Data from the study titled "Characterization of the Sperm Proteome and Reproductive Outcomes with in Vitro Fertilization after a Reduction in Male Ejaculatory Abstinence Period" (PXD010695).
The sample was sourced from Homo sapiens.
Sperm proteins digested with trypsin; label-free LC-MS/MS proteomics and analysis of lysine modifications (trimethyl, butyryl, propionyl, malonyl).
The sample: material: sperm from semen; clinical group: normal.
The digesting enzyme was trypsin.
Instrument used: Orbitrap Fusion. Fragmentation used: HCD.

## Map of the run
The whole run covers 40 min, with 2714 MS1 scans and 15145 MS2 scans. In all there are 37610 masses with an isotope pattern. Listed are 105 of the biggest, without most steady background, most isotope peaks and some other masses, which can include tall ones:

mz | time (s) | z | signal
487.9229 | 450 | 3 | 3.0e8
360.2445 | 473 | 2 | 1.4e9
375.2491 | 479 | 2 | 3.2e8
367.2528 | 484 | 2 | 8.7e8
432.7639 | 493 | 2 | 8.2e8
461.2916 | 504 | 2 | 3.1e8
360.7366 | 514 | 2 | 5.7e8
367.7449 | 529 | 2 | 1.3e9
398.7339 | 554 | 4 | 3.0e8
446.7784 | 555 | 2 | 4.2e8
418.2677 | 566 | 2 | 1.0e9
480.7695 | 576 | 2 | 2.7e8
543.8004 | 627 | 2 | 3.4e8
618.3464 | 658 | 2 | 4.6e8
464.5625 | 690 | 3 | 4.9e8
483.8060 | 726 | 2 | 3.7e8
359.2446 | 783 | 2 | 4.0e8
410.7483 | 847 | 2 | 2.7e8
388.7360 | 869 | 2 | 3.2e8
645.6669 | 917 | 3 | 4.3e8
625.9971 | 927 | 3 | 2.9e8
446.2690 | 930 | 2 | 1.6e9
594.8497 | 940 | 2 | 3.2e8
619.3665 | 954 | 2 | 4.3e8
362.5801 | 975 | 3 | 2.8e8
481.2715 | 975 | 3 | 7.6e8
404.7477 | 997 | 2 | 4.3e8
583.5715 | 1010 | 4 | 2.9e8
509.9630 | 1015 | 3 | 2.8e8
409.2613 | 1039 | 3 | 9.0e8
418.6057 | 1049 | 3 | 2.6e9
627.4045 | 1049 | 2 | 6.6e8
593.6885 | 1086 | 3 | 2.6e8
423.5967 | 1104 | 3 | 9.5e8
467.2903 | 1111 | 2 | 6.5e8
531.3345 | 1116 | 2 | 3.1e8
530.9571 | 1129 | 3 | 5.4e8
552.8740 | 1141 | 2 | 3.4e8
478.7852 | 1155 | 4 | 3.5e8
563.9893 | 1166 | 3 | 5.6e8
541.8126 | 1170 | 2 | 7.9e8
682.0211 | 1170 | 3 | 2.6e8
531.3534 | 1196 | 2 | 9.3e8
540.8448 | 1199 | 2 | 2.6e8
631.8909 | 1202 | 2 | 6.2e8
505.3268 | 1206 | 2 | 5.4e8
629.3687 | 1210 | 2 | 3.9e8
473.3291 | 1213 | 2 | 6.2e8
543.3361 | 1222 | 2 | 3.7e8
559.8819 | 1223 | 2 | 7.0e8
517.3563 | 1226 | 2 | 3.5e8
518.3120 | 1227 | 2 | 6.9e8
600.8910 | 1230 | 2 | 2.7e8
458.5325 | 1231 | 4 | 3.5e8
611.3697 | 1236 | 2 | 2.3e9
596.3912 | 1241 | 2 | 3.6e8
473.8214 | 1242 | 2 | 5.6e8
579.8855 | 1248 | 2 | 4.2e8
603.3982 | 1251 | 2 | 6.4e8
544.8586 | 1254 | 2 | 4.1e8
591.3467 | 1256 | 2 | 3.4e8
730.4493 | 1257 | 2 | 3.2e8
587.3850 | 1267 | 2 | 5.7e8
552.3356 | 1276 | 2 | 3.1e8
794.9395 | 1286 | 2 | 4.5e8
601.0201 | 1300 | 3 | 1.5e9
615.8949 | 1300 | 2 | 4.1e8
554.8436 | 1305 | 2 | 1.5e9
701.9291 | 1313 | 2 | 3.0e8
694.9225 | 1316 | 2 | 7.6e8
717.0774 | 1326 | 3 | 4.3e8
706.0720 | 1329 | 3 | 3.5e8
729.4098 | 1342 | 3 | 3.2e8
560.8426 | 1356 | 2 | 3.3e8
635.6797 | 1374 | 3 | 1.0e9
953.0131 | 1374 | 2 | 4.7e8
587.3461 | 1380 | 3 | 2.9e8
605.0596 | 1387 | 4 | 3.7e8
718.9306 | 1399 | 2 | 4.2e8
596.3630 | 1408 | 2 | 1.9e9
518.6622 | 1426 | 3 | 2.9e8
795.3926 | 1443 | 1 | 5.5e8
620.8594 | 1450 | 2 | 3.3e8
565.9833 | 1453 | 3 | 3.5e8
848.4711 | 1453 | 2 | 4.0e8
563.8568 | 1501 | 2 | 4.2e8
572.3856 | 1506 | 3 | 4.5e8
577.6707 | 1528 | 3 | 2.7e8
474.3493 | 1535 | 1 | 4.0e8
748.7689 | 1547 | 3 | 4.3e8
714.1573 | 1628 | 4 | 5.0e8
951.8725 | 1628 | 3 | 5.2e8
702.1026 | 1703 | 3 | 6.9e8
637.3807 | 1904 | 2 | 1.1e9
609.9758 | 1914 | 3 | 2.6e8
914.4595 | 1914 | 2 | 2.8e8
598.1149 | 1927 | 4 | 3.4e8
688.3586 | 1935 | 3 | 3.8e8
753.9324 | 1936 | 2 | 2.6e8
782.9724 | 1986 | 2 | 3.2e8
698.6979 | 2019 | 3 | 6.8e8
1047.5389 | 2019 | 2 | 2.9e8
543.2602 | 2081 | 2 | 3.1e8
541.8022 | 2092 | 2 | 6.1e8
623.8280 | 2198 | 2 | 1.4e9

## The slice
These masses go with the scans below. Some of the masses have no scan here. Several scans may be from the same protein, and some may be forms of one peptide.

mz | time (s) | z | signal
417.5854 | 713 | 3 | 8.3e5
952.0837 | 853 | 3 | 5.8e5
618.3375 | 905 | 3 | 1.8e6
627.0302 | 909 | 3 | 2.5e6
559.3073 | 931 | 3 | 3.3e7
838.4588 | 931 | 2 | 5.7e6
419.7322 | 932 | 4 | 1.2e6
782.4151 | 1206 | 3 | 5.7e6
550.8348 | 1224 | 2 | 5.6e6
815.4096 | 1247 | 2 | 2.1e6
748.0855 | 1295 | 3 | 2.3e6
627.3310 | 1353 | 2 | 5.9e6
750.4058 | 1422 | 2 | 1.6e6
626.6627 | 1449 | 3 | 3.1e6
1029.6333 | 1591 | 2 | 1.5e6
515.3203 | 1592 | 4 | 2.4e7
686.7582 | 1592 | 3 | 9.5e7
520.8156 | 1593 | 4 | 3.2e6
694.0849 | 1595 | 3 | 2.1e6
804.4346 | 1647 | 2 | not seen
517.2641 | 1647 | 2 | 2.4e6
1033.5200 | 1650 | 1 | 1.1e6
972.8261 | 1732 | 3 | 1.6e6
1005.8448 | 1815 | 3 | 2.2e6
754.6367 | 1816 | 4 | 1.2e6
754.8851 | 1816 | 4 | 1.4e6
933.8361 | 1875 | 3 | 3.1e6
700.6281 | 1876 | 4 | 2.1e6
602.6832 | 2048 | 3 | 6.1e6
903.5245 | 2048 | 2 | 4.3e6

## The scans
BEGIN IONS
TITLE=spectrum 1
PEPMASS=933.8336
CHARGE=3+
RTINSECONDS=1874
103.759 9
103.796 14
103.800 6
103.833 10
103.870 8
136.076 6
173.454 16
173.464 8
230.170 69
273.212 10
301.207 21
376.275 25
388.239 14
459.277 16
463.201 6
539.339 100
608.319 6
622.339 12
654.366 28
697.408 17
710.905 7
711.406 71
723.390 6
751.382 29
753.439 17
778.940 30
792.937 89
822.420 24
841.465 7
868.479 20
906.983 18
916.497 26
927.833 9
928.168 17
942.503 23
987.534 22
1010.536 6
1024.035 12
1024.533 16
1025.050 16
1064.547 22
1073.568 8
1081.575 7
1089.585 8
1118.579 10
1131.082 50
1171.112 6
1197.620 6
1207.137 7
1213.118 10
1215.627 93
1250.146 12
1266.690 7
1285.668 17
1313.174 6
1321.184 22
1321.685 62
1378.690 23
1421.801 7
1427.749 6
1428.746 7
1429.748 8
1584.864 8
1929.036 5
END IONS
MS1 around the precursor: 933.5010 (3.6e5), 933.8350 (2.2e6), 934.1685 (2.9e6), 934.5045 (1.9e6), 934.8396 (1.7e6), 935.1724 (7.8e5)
Possible sequences:
#1 [+229.1629]-ASAYEALEK[+229.1629]YPMAYVDYK[+229.1629], probability 0.99
Assigned peaks:
136.076 → immonium Y
230.170 → cleaved tag
273.212 → a1
301.207 → b1
376.275 → y1
388.239 → b2
459.277 → b3
463.201 → int. YPMA
539.339 → y2
608.319 → y8++
622.339 → b4
654.366 → y3
711.406 → b9++
723.390 → a5
751.382 → b5
753.439 → y4
792.937 → b10++
822.420 → b6
841.465 → b11++
868.479 → y10++
906.983 → b12++
916.497 → y5
927.833 → parent-H2O+++
928.168 → parent-H2O+++ 13C
942.503 → b13++
987.534 → y6
1024.035 → b14++
1024.533 → b14++ 13C
1025.050 → y13++
1064.547 → b8
1073.568 → b15++
1089.585 → y14++
1118.579 → y7
1131.082 → b16++
1171.112 → y15++
1197.620 → y8-H2O
1215.627 → y8
1250.146 → y17++
1378.690 → y9
1421.801 → b9
1584.864 → b10

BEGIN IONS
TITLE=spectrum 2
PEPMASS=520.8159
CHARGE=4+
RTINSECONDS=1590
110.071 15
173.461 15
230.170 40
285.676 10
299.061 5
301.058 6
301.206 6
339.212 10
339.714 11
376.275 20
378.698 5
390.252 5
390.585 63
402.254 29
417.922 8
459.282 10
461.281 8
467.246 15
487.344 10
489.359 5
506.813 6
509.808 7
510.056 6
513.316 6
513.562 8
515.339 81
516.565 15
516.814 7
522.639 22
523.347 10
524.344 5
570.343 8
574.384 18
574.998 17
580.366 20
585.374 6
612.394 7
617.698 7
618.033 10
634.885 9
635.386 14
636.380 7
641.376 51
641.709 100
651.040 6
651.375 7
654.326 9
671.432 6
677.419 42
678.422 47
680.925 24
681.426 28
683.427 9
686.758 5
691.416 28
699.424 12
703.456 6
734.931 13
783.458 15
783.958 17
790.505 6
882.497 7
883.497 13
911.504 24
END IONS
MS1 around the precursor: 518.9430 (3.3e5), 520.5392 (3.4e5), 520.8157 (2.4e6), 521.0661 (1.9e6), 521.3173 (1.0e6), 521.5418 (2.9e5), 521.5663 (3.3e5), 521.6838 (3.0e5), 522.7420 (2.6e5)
Possible sequences: unassigned

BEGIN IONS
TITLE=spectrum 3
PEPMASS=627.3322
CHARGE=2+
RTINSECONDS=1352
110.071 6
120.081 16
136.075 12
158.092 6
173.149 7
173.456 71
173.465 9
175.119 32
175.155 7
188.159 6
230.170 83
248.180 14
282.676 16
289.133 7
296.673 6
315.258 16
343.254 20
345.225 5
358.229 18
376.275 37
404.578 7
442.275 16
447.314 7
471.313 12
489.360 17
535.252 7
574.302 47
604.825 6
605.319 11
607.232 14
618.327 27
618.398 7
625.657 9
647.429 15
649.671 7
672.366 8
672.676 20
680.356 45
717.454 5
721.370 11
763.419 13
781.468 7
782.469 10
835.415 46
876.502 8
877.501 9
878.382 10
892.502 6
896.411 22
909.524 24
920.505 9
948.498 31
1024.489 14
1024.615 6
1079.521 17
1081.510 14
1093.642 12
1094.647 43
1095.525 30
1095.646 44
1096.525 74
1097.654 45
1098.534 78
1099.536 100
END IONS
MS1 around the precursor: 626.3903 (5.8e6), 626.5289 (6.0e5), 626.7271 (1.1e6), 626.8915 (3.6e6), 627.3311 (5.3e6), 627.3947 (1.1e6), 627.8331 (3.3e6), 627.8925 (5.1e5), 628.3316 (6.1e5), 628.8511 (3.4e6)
Possible sequences:
#1 [+229.1629]-QTDFNLMR, probability 0.99
Assigned peaks:
120.081 → immonium F
158.092 → y1-NH3
175.119 → y1
230.170 → cleaved tag
289.133 → y2-NH3
358.229 → b1
574.302 → b3
618.327 → parent-H2O++
680.356 → y5
721.370 → b4
835.415 → b5
920.505 → a6
948.498 → b6

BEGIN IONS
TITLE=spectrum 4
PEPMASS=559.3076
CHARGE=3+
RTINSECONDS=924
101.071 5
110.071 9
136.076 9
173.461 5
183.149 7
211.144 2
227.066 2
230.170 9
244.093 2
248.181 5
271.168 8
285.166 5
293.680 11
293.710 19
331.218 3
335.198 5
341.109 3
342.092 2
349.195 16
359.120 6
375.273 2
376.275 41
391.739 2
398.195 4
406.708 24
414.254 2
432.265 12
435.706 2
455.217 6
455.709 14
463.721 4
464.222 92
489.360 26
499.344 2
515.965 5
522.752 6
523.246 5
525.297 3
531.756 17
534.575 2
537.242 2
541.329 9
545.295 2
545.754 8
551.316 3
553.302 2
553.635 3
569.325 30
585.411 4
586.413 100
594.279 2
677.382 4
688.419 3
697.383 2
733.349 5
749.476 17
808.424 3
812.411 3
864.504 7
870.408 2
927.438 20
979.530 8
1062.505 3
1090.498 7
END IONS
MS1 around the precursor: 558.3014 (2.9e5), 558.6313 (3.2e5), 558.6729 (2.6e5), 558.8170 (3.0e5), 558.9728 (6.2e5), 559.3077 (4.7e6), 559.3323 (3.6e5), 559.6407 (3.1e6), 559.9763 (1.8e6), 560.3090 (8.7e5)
Possible sequences:
#1 [+229.1629]-TTHQDDYPIK[+229.1629], probability 0.99
Assigned peaks:
101.071 → immonium Q
110.071 → immonium H
136.076 → immonium Y
183.149 → int. PI-CO
211.144 → int. PI
230.170 → cleaved tag
244.093 → int. QD
285.166 → b3++
293.710 → y3++
331.218 → b1
349.195 → b4++
359.120 → int. QDD
376.275 → y1
398.195 → b5-NH3++
406.708 → b5++
414.254 → b2-H2O
432.265 → b2
455.217 → b6-H2O++
455.709 → b6-NH3++
464.222 → b6++
489.360 → y2
537.242 → b7-NH3++
541.329 → a3
545.295 → y7-H2O++
545.754 → b7++
551.316 → b3-H2O
553.302 → parent-H2O+++
553.635 → parent-NH3+++
569.325 → b3
586.413 → y3
594.279 → b8++
697.383 → b4
749.476 → y4
812.411 → b5
864.504 → y5
927.438 → b6
979.530 → y6
1062.505 → a7
1090.498 → b7
Probable second peptide in the scan: [+229.1629]-YVANMHGDETVGR (3+, m/z 559.95): b4 677.382, y7 733.349, b5 808.424, y8 870.408

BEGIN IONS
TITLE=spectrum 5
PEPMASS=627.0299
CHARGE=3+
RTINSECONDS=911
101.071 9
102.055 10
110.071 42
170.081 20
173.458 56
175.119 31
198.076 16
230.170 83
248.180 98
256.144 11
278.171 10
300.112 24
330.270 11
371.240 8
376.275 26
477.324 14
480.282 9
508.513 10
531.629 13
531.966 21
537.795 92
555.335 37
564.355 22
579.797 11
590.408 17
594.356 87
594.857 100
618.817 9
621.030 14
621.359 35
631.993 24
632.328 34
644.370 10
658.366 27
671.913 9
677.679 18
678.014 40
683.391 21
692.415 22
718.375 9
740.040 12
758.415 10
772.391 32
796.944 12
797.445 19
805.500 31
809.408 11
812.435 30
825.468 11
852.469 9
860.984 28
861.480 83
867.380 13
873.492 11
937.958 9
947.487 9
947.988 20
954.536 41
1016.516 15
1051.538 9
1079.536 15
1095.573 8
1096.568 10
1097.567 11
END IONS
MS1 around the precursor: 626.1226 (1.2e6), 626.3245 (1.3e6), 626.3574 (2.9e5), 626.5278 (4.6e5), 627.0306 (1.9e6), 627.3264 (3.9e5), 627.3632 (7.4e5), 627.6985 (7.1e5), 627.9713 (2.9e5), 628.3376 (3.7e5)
Possible sequences:
#1 [+229.1629]-NK[+229.1629]EEDLQSTK[+229.1629], probability 0.99
Assigned peaks:
101.071 → immonium Q
102.055 → immonium E
230.170 → cleaved tag
376.275 → y1
477.324 → y2
480.282 → b4++
537.795 → b5++
564.355 → y3
621.030 → parent-H2O+++
621.359 → parent-NH3+++
658.366 → b7++
692.415 → y4
805.500 → y5

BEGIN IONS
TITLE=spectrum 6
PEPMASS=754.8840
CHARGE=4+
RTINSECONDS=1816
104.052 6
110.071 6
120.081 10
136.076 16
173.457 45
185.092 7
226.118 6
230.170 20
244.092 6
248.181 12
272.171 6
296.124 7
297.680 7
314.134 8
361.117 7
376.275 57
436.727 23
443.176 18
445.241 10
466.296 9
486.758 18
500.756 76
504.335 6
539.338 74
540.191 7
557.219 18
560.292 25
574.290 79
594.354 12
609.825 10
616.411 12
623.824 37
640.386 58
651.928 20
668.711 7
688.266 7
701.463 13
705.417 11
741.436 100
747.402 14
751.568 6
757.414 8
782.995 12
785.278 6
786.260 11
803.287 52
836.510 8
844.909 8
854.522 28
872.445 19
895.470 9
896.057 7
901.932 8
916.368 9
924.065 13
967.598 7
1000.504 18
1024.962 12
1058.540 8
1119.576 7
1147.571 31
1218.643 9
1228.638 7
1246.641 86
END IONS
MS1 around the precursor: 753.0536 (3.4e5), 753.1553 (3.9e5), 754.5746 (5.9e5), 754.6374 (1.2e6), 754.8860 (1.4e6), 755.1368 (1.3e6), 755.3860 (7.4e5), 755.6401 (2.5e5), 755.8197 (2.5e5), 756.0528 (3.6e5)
Possible sequences:
#1 [+229.1629]-VHQYDQFVPSEENMDLLTTYK[+229.1629] isolated at M+1, probability 0.95
Assigned peaks:
104.052 → immonium M
110.071 → immonium H
120.081 → immonium F
136.076 → immonium Y
185.092 → int. PS
230.170 → cleaved tag
244.092 → int. DQ
296.124 → int. PSE-H2O
297.680 → b3++
314.134 → int. PSE
361.117 → int. NMD
376.275 → y1
436.727 → b5++
443.176 → int. PSEE
466.296 → b2
500.756 → b6++
539.338 → y2
557.219 → int. PSEEN
574.290 → b7++
594.354 → b3
623.824 → b8++
640.386 → y3
741.436 → y4
757.414 → b4
836.510 → y5-H2O
844.909 → b12++
854.522 → y5
872.445 → b5
901.932 → b13++
967.598 → y6
1000.504 → b6
1024.962 → b15++
1119.576 → a7
1147.571 → b7
1218.643 → a8
1228.638 → b8-H2O
1246.641 → b8

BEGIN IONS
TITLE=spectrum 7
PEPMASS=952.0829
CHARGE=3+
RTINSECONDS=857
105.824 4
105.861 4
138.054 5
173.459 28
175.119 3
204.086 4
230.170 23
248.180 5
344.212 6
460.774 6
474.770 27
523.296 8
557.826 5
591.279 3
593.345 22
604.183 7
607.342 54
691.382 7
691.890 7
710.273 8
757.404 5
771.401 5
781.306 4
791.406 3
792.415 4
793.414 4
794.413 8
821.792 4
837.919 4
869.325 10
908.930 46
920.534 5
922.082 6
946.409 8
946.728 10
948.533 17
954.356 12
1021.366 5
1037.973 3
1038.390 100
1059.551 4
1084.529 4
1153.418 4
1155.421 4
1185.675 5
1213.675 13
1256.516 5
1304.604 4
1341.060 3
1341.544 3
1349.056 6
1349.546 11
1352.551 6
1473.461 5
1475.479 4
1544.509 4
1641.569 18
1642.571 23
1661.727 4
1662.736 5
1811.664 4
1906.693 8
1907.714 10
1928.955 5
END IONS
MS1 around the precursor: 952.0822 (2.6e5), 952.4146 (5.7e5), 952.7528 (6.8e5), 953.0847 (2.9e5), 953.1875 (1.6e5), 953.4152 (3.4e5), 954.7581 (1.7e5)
Possible sequences:
#1 [+229.1629]-NSC[+57.0215]K[+229.1629]PPAPAC[+57.0215]C[+57.0215]DPC[+57.0215]ASC[+57.0215]QC[+57.0215]R, probability 0.99
Assigned peaks:
175.119 → y1
230.170 → cleaved tag
344.212 → b1
474.770 → b4++
523.296 → b5++
591.279 → b3
604.183 → int. PAC[+57.0215]C[+57.0215]D
607.342 → b7++
691.382 → b9++
691.890 → b9++ 13C
710.273 → y5
771.401 → b10++
781.306 → y6
908.930 → b12++
920.534 → a4
946.409 → parent-NH3+++
948.533 → b4
1021.366 → y8-NH3
1038.390 → y8
1153.418 → y9
1185.675 → a7
1213.675 → b7
1544.509 → y12
1641.569 → y13
1642.571 → y13 13C

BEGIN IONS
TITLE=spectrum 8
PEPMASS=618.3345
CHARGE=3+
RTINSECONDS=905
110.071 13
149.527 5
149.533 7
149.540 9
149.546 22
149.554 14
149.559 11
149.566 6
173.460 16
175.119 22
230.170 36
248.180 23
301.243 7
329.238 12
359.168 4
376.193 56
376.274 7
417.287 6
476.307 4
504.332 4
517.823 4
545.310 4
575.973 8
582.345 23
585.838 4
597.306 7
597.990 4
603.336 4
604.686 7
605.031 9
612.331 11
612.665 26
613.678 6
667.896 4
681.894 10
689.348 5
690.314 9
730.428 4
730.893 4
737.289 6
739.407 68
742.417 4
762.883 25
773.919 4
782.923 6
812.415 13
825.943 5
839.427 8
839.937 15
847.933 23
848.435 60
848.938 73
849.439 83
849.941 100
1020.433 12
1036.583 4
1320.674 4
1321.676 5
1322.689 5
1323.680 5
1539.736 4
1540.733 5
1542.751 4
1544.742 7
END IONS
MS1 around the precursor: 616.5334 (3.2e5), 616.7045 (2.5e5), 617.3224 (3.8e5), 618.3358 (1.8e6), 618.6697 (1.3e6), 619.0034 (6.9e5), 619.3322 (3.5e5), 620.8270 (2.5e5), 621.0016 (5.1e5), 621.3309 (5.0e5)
Possible sequences:
#1 [+229.1629]-VFK[+229.1629]GGSEAQDSNR, probability 0.99
Assigned peaks:
175.119 → y1
230.170 → cleaved tag
301.243 → a1
329.238 → b1
359.168 → y3-NH3
376.193 → y3
417.287 → b3++
476.307 → b2
517.823 → b6++
582.345 → b7++
612.331 → parent-H2O+++
612.665 → parent-NH3+++
681.894 → b9++
689.348 → y11++
690.314 → y6
730.893 → b10-NH3++
739.407 → b10++
762.883 → y12++
773.919 → b11-H2O++
782.923 → b11++
839.937 → b12++
1020.433 → y10

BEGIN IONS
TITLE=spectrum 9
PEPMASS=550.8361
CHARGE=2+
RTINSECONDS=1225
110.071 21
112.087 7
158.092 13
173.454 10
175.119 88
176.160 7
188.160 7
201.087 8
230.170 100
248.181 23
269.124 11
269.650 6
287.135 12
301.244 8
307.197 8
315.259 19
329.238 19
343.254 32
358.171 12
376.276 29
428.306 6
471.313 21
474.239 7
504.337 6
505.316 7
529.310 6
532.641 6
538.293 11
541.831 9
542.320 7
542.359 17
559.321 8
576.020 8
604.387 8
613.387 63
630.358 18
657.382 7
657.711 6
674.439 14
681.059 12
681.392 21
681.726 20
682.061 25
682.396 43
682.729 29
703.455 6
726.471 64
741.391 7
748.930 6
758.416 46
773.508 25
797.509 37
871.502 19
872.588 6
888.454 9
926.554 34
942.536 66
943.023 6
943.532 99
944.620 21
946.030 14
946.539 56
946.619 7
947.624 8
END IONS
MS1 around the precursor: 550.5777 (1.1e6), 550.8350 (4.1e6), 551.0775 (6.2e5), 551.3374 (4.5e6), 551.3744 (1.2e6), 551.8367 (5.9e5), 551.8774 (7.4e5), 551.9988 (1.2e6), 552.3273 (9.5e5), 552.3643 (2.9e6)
Possible sequences:
#1 [+229.1629]-LQAALAER, probability 0.99
Assigned peaks:
112.087 → immonium R-NH3
158.092 → y1-NH3
175.119 → y1
230.170 → cleaved tag
287.135 → y2-NH3
315.259 → a1
343.254 → b1
358.171 → y3-NH3
471.313 → b2
541.831 → parent-H2O++
542.320 → parent-NH3++
559.321 → y5
613.387 → b4
630.358 → y6
726.471 → b5
741.391 → y7-NH3
758.416 → y7
797.509 → b6
926.554 → b7

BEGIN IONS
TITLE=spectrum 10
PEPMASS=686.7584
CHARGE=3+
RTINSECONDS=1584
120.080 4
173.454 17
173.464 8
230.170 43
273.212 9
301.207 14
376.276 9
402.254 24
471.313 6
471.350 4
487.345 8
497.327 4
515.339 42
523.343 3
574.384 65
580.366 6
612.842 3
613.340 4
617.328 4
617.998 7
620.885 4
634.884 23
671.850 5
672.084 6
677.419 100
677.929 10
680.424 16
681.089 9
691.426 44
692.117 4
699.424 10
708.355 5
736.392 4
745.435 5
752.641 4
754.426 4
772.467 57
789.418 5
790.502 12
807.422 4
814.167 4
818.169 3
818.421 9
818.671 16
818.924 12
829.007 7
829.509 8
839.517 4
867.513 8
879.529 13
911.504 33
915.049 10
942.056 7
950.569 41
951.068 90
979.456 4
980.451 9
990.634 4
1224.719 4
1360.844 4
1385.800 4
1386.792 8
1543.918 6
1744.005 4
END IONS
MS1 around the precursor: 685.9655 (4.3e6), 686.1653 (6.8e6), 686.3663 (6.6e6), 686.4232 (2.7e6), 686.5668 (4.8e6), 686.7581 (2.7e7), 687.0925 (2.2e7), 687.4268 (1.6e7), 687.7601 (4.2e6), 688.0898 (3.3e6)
Possible sequences:
#1 [+229.1629]-ATLPSPDK[+229.1629]LPGFK[+229.1629], probability 0.99
Assigned peaks:
120.080 → immonium F
230.170 → cleaved tag
273.212 → a1
301.207 → b1
376.276 → y1
402.254 → b2
471.350 → int. K[+229.1629]L
487.345 → a3
497.327 → b3-H2O
515.339 → b3
523.343 → y2
574.384 → y6++
580.366 → y3
634.884 → b8++
677.419 → y4
680.424 → y8++
691.426 → b9++
699.424 → b5
754.426 → int. PSPDK[+229.1629]
772.467 → y10++
790.502 → y5
829.007 → y11++
829.509 → y11++ 13C
867.513 → int. PSPDK[+229.1629]L
879.529 → y12++
911.504 → b7
1543.918 → y10

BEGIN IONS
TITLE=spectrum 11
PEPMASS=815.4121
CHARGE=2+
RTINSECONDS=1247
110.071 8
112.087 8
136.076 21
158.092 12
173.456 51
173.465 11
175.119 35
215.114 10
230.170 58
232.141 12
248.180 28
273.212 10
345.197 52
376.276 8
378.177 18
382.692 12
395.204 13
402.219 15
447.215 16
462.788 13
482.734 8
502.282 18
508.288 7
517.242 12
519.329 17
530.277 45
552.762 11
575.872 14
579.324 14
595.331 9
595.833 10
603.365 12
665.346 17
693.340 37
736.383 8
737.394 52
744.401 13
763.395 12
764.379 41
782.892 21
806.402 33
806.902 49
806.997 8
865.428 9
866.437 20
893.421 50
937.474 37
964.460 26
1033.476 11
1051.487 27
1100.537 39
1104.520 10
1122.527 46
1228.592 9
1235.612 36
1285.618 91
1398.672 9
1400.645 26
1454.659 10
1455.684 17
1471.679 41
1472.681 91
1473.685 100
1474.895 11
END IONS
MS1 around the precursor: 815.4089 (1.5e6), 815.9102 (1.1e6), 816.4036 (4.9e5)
Possible sequences:
#1 [+229.1629]-N[+0.9840]GQYAEASALYGR, probability 0.99
Assigned peaks:
112.087 → immonium R-NH3
136.076 → immonium Y
158.092 → y1-NH3
175.119 → y1
215.114 → y2-NH3
230.170 → cleaved tag
232.141 → y2
345.197 → b1
378.177 → y3-NH3
395.204 → y3
402.219 → b2
502.282 → a3
508.288 → y4
530.277 → b3
579.324 → y5
665.346 → a4
693.340 → b4
736.383 → a5
737.394 → y7
764.379 → b5
806.402 → parent-H2O++
806.902 → parent-H2O++ 13C
865.428 → a6
866.437 → y8
893.421 → b6
937.474 → y9
964.460 → b7
1033.476 → b8-H2O
1051.487 → b8
1100.537 → y10
1104.520 → b9-H2O
1122.527 → b9
1228.592 → y11
1235.612 → b10
1285.618 → y12
1398.672 → b11
1455.684 → b12

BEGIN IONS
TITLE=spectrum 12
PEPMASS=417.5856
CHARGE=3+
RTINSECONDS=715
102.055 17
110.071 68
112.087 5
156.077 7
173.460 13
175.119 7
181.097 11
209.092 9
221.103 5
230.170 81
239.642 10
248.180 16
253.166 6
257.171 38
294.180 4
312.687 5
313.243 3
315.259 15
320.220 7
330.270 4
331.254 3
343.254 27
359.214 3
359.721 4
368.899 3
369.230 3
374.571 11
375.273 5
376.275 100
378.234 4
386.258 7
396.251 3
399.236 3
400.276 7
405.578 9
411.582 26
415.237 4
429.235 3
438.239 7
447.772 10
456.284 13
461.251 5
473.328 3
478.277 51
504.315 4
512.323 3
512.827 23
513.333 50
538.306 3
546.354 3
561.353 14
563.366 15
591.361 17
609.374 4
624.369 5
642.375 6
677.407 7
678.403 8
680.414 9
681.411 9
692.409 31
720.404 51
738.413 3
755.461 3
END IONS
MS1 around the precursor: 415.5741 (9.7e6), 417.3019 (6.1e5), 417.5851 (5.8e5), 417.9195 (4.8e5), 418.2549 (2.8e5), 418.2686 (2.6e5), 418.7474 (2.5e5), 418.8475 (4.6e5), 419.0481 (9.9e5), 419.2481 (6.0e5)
Possible sequences:
#1 EPLRLEHK[+229.1629], probability 0.99
Assigned peaks:
102.055 → a1
110.071 → immonium H
112.087 → immonium R-NH3
209.092 → b2-H2O
230.170 → cleaved tag
239.642 → b4-H2O++
257.171 → y2++
312.687 → y3-H2O++
369.230 → y4-H2O++
374.571 → y7+++
376.275 → y1
378.234 → y4++
399.236 → int. RLE
411.582 → parent-H2O+++
429.235 → b7-H2O++
438.239 → b7++
447.772 → y5-NH3++
456.284 → y5++
478.277 → b4-H2O
504.315 → y6-NH3++
512.827 → y6++
513.333 → y2
561.353 → y7++
591.361 → b5-H2O
609.374 → b5
624.369 → y3-H2O
642.375 → y3
720.404 → b6-H2O
738.413 → b6
755.461 → y4

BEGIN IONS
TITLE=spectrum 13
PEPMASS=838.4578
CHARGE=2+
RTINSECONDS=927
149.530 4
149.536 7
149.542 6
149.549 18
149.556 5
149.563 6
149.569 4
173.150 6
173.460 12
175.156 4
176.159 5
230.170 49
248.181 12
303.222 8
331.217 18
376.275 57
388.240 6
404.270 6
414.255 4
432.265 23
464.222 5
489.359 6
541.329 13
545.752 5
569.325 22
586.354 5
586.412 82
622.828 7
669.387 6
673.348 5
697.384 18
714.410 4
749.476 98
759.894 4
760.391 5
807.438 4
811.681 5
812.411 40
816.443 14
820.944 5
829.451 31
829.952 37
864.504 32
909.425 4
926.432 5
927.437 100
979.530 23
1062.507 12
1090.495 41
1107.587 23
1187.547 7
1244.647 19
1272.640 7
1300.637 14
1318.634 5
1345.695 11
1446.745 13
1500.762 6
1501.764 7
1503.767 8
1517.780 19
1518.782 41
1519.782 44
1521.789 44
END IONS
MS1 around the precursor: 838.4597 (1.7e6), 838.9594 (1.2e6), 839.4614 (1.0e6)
Same neutral mass as scan 4, in a different charge state and at about the same time. The peaks in common include that scan's b7, b7++, y1, y2, y3, y4, y5 and y6.
Possible sequences:
#1 [+229.1629]-TTHQDDYPIK[+229.1629], probability 0.99
Assigned peaks:
230.170 → cleaved tag
303.222 → a1
331.217 → b1
376.275 → y1
404.270 → a2
414.255 → b2-H2O
432.265 → b2
464.222 → b6++
489.359 → y2
541.329 → a3
545.752 → b7++
569.325 → b3
586.412 → y3
622.828 → y8++
669.387 → a4
673.348 → y9++
697.384 → b4
749.476 → y4
812.411 → b5
829.451 → parent-H2O++
829.952 → parent-H2O++ 13C
864.504 → y5
909.425 → b6-H2O
927.437 → b6
979.530 → y6
1062.507 → a7
1090.495 → b7
1107.587 → y7
1187.547 → b8
1244.647 → y8
1272.640 → a9
1300.637 → b9
1345.695 → y9

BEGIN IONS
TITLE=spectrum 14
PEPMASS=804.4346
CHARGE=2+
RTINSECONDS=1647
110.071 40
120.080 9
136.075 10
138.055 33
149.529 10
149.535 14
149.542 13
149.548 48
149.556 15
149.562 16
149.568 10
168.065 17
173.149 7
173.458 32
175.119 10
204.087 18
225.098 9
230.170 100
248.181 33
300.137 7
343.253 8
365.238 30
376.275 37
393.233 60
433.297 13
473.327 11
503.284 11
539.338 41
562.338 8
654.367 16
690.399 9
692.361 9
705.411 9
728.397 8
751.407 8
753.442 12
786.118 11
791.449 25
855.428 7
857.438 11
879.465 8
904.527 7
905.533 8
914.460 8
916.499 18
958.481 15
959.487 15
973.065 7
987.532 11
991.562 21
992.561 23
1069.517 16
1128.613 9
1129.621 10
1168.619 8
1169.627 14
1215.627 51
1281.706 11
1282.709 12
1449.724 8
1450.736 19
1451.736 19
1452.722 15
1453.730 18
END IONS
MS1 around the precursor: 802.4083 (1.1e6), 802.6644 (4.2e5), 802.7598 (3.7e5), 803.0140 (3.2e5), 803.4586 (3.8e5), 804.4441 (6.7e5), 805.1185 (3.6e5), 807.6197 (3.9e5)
Relative to scan 1, this peptide measures about 1191.62 Da lighter. The peaks in common include scan 1's y1, y2, y3, y4, y5, y6 and y8. Moved by the same mass: that scan's b10 to 393.233 (b1 here).
Possible sequences:
#1 [+229.1629]-YPMAYVDYK[+229.1629], probability 0.99
Assigned peaks:
136.075 → immonium Y
230.170 → cleaved tag
300.137 → int. PMA
365.238 → a1
376.275 → y1
393.233 → b1
539.338 → y2
654.367 → y3
692.361 → b4
753.442 → y4
855.428 → b5
916.499 → y5
987.532 → y6
1069.517 → b7
1215.627 → y8

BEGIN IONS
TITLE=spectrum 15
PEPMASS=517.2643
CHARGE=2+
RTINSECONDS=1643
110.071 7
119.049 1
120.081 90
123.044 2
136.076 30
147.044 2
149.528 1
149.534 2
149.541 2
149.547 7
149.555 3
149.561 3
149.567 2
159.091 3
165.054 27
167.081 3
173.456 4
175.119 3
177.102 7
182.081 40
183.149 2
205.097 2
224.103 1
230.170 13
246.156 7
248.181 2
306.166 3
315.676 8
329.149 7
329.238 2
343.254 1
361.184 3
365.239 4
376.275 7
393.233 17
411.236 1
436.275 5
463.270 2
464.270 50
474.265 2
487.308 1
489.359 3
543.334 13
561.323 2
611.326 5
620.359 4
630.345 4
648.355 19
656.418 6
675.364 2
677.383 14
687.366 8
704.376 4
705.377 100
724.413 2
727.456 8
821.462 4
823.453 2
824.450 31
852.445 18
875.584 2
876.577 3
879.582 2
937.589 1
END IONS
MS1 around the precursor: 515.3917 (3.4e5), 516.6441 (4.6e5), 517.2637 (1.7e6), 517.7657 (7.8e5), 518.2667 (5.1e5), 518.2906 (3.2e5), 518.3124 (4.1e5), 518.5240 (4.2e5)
Possible sequences:
#1 [+229.1629]-YAPSGFY, probability 0.98
Assigned peaks:
120.081 → immonium F
136.076 → immonium Y
177.102 → int. GF-CO
182.081 → y1
205.097 → int. GF
230.170 → cleaved tag
329.149 → y2
365.239 → a1
393.233 → b1
436.275 → a2
464.270 → b2
561.323 → b3
620.359 → a4
630.345 → b4-H2O
648.355 → b4
677.383 → a5
687.366 → b5-H2O
705.377 → b5
824.450 → a6
852.445 → b6

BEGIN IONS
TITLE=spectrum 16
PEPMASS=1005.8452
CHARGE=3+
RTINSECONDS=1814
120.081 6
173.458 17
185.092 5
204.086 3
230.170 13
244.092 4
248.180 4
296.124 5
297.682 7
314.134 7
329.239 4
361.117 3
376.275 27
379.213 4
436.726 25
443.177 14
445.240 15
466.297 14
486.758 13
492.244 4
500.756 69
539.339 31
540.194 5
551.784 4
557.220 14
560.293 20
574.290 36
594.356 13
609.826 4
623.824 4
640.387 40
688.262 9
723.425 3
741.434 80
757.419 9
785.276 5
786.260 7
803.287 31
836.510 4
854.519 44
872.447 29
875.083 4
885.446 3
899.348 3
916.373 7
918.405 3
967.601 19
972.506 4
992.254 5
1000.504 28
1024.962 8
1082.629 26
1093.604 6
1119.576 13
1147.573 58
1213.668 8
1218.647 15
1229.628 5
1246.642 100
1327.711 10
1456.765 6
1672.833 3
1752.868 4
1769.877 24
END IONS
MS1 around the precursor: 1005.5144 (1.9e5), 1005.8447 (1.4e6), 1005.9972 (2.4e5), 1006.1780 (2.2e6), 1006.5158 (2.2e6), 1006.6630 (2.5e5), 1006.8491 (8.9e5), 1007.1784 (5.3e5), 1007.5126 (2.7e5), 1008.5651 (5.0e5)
Possible sequences:
#1 [+229.1629]-VHQYDQFVPSEENMDLLTTYK[+229.1629], probability 0.99
Assigned peaks:
120.081 → immonium F
185.092 → int. PS
230.170 → cleaved tag
244.092 → int. DQ
296.124 → int. PSE-H2O
297.682 → b3++
314.134 → int. PSE
329.239 → b1
361.117 → int. NMD
376.275 → y1
379.213 → b4++
436.726 → b5++
443.177 → int. PSEE
466.297 → b2
492.244 → b6-NH3++
500.756 → b6++
539.339 → y2
557.220 → int. PSEEN
574.290 → b7++
594.356 → b3
623.824 → b8++
640.387 → y3
688.262 → int. PSEENM
723.425 → y4-H2O
741.434 → y4
757.419 → b4
836.510 → y5-H2O
854.519 → y5
872.447 → b5
885.446 → y13++
967.601 → y6
972.506 → a6
1000.504 → b6
1024.962 → b15++
1082.629 → y7
1119.576 → a7
1147.573 → b7
1213.668 → y8
1218.647 → a8
1246.642 → b8
1327.711 → y9
1456.765 → y10
1672.833 → y12
1752.868 → y13-NH3
1769.877 → y13

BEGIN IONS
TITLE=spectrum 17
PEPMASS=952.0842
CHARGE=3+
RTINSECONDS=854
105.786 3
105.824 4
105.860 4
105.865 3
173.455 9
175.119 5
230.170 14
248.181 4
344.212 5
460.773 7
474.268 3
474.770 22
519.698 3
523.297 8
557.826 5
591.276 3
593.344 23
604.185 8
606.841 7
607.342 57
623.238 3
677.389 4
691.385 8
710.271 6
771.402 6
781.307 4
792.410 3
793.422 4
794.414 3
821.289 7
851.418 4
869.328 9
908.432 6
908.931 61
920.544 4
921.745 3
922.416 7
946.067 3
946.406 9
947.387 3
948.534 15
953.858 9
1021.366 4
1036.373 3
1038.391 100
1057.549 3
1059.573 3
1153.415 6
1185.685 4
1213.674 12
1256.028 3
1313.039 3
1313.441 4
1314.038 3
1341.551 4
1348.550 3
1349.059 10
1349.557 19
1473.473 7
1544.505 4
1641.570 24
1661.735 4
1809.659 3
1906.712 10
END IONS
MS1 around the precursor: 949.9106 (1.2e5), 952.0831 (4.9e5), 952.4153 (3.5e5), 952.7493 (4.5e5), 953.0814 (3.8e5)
Same precursor as scan 7 and at about the same time. The peaks in common include scan 7's b12++, y1, y5, y6, y8, y9, y12 and y13.
Possible sequences:
#1 [+229.1629]-NSC[+57.0215]K[+229.1629]PPAPAC[+57.0215]C[+57.0215]DPC[+57.0215]ASC[+57.0215]QC[+57.0215]R, probability 0.99
Assigned peaks:
175.119 → y1
230.170 → cleaved tag
344.212 → b1
474.770 → b4++
519.698 → y8++
523.297 → b5++
591.276 → b3
604.185 → int. PAC[+57.0215]C[+57.0215]D
607.342 → b7++
623.238 → y4
691.385 → b9++
710.271 → y5
771.402 → b10++
781.307 → y6
821.289 → y13++
851.418 → b11++
908.931 → b12++
920.544 → a4
946.406 → parent-NH3+++
948.534 → b4
953.858 → y16++
1021.366 → y8-NH3
1038.391 → y8
1153.415 → y9
1185.685 → a7
1213.674 → b7
1256.028 → y19++
1313.441 → y10
1473.473 → y11
1544.505 → y12
1641.570 → y13
1809.659 → y15
1906.712 → y16

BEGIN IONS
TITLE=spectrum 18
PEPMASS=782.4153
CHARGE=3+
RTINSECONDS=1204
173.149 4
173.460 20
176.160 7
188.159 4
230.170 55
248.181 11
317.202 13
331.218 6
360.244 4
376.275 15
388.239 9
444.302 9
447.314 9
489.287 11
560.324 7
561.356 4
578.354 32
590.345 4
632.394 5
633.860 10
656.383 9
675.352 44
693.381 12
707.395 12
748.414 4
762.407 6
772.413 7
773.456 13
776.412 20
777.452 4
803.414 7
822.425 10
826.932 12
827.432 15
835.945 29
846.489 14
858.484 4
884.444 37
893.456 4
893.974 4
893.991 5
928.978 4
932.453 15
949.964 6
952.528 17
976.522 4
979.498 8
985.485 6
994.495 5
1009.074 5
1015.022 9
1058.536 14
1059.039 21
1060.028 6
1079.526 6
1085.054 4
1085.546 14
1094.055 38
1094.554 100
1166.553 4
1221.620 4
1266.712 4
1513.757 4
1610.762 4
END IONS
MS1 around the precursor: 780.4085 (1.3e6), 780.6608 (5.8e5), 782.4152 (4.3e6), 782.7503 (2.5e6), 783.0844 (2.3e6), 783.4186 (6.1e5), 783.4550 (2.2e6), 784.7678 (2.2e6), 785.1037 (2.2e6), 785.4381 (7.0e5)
Possible sequences:
#1 [+229.1629]-SATADQEFSK[+229.1629]EDMAK[+229.1629], probability 0.99
Assigned peaks:
230.170 → cleaved tag
317.202 → b1
360.244 → a2
376.275 → y1
388.239 → b2
447.314 → y2
489.287 → b3
560.324 → b4
578.354 → y3
590.345 → y6++
633.860 → y7++
675.352 → b5
693.381 → y4
707.395 → y8++
762.407 → b10++
776.412 → parent-H2O+++
803.414 → b6
822.425 → y5
826.932 → b11++
827.432 → y10-NH3++
835.945 → y10++
884.444 → b12++
893.456 → y11++
928.978 → y12++
932.453 → b7
949.964 → b13++
979.498 → y13++
985.485 → b14++
1015.022 → y14++
1079.526 → b8
1166.553 → b9
1266.712 → y7

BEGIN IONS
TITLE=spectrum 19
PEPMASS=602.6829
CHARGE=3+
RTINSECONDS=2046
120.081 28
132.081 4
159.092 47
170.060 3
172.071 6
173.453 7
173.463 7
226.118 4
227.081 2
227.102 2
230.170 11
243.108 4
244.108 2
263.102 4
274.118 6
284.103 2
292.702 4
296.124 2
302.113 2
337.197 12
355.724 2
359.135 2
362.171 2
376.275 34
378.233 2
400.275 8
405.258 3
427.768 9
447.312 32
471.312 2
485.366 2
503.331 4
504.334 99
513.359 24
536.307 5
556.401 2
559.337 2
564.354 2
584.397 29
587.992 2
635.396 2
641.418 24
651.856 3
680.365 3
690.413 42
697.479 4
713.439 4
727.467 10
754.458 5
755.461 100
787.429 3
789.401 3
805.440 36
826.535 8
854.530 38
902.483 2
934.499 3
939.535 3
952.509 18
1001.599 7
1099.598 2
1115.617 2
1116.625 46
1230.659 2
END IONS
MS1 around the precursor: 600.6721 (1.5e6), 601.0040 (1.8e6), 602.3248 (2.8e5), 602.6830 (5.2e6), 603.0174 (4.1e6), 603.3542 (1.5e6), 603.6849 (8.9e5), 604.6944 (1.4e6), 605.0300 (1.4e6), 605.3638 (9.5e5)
Possible sequences:
#1 [+229.1629]-GLLAGNVFDWGAK[+229.1629], probability 0.99
Assigned peaks:
120.081 → immonium F
159.092 → immonium W
172.071 → int. GN
230.170 → cleaved tag
243.108 → int. AGN
244.108 → int. WG
263.102 → int. FD
274.118 → int. DW-CO
302.113 → int. DW
337.197 → y4-NH3++
359.135 → int. DWG
362.171 → int. VFD
376.275 → y1
400.275 → b2
447.312 → y2
485.366 → a3
504.334 → y3
513.359 → b3
556.401 → a4
584.397 → b4
641.418 → b5
690.413 → y4
727.467 → a6
755.461 → b6
787.429 → y5-H2O
805.440 → y5
826.535 → a7
854.530 → b7
934.499 → y6-H2O
952.509 → y6
1001.599 → b8
1099.598 → b9-NH3
1116.625 → b9

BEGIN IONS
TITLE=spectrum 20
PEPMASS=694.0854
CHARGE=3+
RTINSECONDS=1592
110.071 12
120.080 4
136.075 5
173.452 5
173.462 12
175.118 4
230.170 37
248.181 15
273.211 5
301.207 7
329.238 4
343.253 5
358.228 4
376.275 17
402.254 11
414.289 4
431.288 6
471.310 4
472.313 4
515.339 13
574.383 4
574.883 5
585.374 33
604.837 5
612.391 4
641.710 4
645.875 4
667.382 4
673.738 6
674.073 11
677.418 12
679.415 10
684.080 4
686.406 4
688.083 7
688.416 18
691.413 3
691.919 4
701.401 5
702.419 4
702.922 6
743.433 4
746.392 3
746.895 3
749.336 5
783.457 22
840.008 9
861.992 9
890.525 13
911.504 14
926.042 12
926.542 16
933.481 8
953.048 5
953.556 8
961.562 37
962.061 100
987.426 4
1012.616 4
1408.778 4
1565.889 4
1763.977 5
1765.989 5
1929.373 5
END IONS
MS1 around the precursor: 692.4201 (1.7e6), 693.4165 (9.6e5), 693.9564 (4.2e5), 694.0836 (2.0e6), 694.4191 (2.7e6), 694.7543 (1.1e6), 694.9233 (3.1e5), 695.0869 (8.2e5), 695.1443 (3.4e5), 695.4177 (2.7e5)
Relative to scan 10, this peptide measures about 21.98 Da heavier. Recurring here: that scan's b1, b2, b3, y1, y4 and y6++. Moved by the same mass, divided by the ion's charge: that scan's b7 to 933.481, b8++ to 645.875, b9++ to 702.419, y8++ to 691.413, y10++ to 783.457.
Possible sequences:
#1 [+229.1629]-ATLPSPDK[+229.1629]LPGFK[+229.1629] and a sodium ion in place of a proton (+21.982 Da), position not fixed by the fragments, probability 0.90
Assigned peaks:
120.080 → immonium F
230.170 → cleaved tag
273.211 → a1
301.207 → b1
376.275 → y1
402.254 → b2
515.339 → b3
574.383 → y6++
574.883 → y6++ 13C
612.391 → b4
645.875 → b8++
677.418 → y4
688.083 → parent-H2O+++
691.413 → y8++
691.919 → y8++ 13C
702.419 → b9++
702.922 → b9++ 13C
783.457 → y10++
890.525 → y12++
933.481 → b7

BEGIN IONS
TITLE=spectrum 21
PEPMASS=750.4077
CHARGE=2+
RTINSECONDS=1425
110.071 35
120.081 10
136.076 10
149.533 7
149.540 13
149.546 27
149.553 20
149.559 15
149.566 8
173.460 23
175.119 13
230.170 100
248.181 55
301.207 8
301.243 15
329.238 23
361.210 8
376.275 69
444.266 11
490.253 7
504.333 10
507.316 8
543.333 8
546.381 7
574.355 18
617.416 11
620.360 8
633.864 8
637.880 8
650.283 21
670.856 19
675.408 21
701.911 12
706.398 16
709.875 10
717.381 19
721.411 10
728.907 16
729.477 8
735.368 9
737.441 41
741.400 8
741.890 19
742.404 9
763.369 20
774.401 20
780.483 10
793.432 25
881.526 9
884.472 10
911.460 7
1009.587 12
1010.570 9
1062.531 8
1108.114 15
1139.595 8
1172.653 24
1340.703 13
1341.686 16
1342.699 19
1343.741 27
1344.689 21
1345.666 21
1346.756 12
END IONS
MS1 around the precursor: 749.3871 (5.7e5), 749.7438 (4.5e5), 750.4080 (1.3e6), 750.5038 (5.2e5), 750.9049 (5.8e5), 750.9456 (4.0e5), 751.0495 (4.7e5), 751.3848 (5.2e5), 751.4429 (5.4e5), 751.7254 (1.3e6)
Possible sequences:
#1 [+229.1629]-MEC[+57.0215]LPTYK[+229.1629], probability 0.98
Assigned peaks:
136.076 → immonium Y
230.170 → cleaved tag
361.210 → b1
376.275 → y1
490.253 → b2
650.283 → b3
735.368 → a4
737.441 → y4
741.400 → parent-H2O++
741.890 → parent-NH3++
763.369 → b4
1139.595 → y7

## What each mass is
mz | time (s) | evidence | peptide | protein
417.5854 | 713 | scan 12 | EPLRLEHK[+229.1629] | SAXO1
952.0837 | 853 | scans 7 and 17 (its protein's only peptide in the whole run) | [+229.1629]-NSC[+57.0215]K[+229.1629]PPAPAC[+57.0215]C[+57.0215]DPC[+57.0215]ASC[+57.0215]QC[+57.0215]R | ASIP (rests on one peptide)
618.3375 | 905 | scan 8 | [+229.1629]-VFK[+229.1629]GGSEAQDSNR | SPEF2
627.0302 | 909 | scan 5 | [+229.1629]-NK[+229.1629]EEDLQSTK[+229.1629] | ERLEC1
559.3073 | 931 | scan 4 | [+229.1629]-TTHQDDYPIK[+229.1629] | SAXO1
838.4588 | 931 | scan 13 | [+229.1629]-TTHQDDYPIK[+229.1629] | SAXO1
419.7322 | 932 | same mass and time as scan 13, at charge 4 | [+229.1629]-TTHQDDYPIK[+229.1629] | SAXO1
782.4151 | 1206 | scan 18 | [+229.1629]-SATADQEFSK[+229.1629]EDMAK[+229.1629] | PANK4
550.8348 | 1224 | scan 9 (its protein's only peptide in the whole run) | [+229.1629]-LQAALAER | TBCC (rests on one peptide)
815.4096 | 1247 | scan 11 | [+229.1629]-N[+0.9840]GQYAEASALYGR | TOMM34
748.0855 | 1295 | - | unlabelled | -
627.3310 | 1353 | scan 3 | [+229.1629]-QTDFNLMR | SPEF2
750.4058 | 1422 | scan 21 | [+229.1629]-MEC[+57.0215]LPTYK[+229.1629] | SAXO1
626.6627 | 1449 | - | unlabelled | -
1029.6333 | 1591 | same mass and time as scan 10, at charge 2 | [+229.1629]-ATLPSPDK[+229.1629]LPGFK[+229.1629] | UBA1
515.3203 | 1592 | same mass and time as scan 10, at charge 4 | [+229.1629]-ATLPSPDK[+229.1629]LPGFK[+229.1629] | UBA1
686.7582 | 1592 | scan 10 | [+229.1629]-ATLPSPDK[+229.1629]LPGFK[+229.1629] | UBA1
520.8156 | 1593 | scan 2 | unlabelled | -
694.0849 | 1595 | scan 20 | [+229.1629]-ATLPSPDK[+229.1629]LPGFK[+229.1629] with a sodium ion in place of a proton (+21.982 Da); the site is not settled | UBA1
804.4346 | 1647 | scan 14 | [+229.1629]-YPMAYVDYK[+229.1629] | TOMM34
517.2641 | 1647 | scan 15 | [+229.1629]-YAPSGFY | WDR1
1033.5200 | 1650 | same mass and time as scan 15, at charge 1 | [+229.1629]-YAPSGFY | WDR1
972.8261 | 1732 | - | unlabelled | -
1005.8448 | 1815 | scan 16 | [+229.1629]-VHQYDQFVPSEENMDLLTTYK[+229.1629] | SAXO1
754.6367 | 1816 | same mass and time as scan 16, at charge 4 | [+229.1629]-VHQYDQFVPSEENMDLLTTYK[+229.1629] | SAXO1
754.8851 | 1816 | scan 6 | [+229.1629]-VHQYDQFVPSEENMDLLTTYK[+229.1629] isolated at M+1 | SAXO1
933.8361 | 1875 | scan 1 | [+229.1629]-ASAYEALEK[+229.1629]YPMAYVDYK[+229.1629] | TOMM34
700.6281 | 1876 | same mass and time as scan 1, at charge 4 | [+229.1629]-ASAYEALEK[+229.1629]YPMAYVDYK[+229.1629] | TOMM34
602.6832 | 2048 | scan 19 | [+229.1629]-GLLAGNVFDWGAK[+229.1629] | PANK4
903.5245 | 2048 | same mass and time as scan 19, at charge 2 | [+229.1629]-GLLAGNVFDWGAK[+229.1629] | PANK4

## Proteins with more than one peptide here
- Scans 1, 11 and 14: 3 peptides of Mitochondrial import receptor subunit TOM34 (TOMM34, Q15785). These scans cover residues 22-34 and 92-109 of its 309 residues.
- Scans 3 and 8: 2 peptides of Sperm flagellar protein 2 (SPEF2, Q9C093). These scans cover residues 147-154 and 1727-1739 of its 1822 residues.
- Scans 4, 6, 12, 13, 16 and 21: 4 peptides of Stabilizer of axonemal microtubules 1 (SAXO1, Q8IYX7). These scans cover residues 86-106, 133-140, 152-159 and 171-180 of its 474 residues.
- Scans 18 and 19: 2 peptides of 4'-phosphopantetheine phosphatase (PANK4, Q9NVE7). These scans cover residues 279-293 and 560-572 of its 773 residues.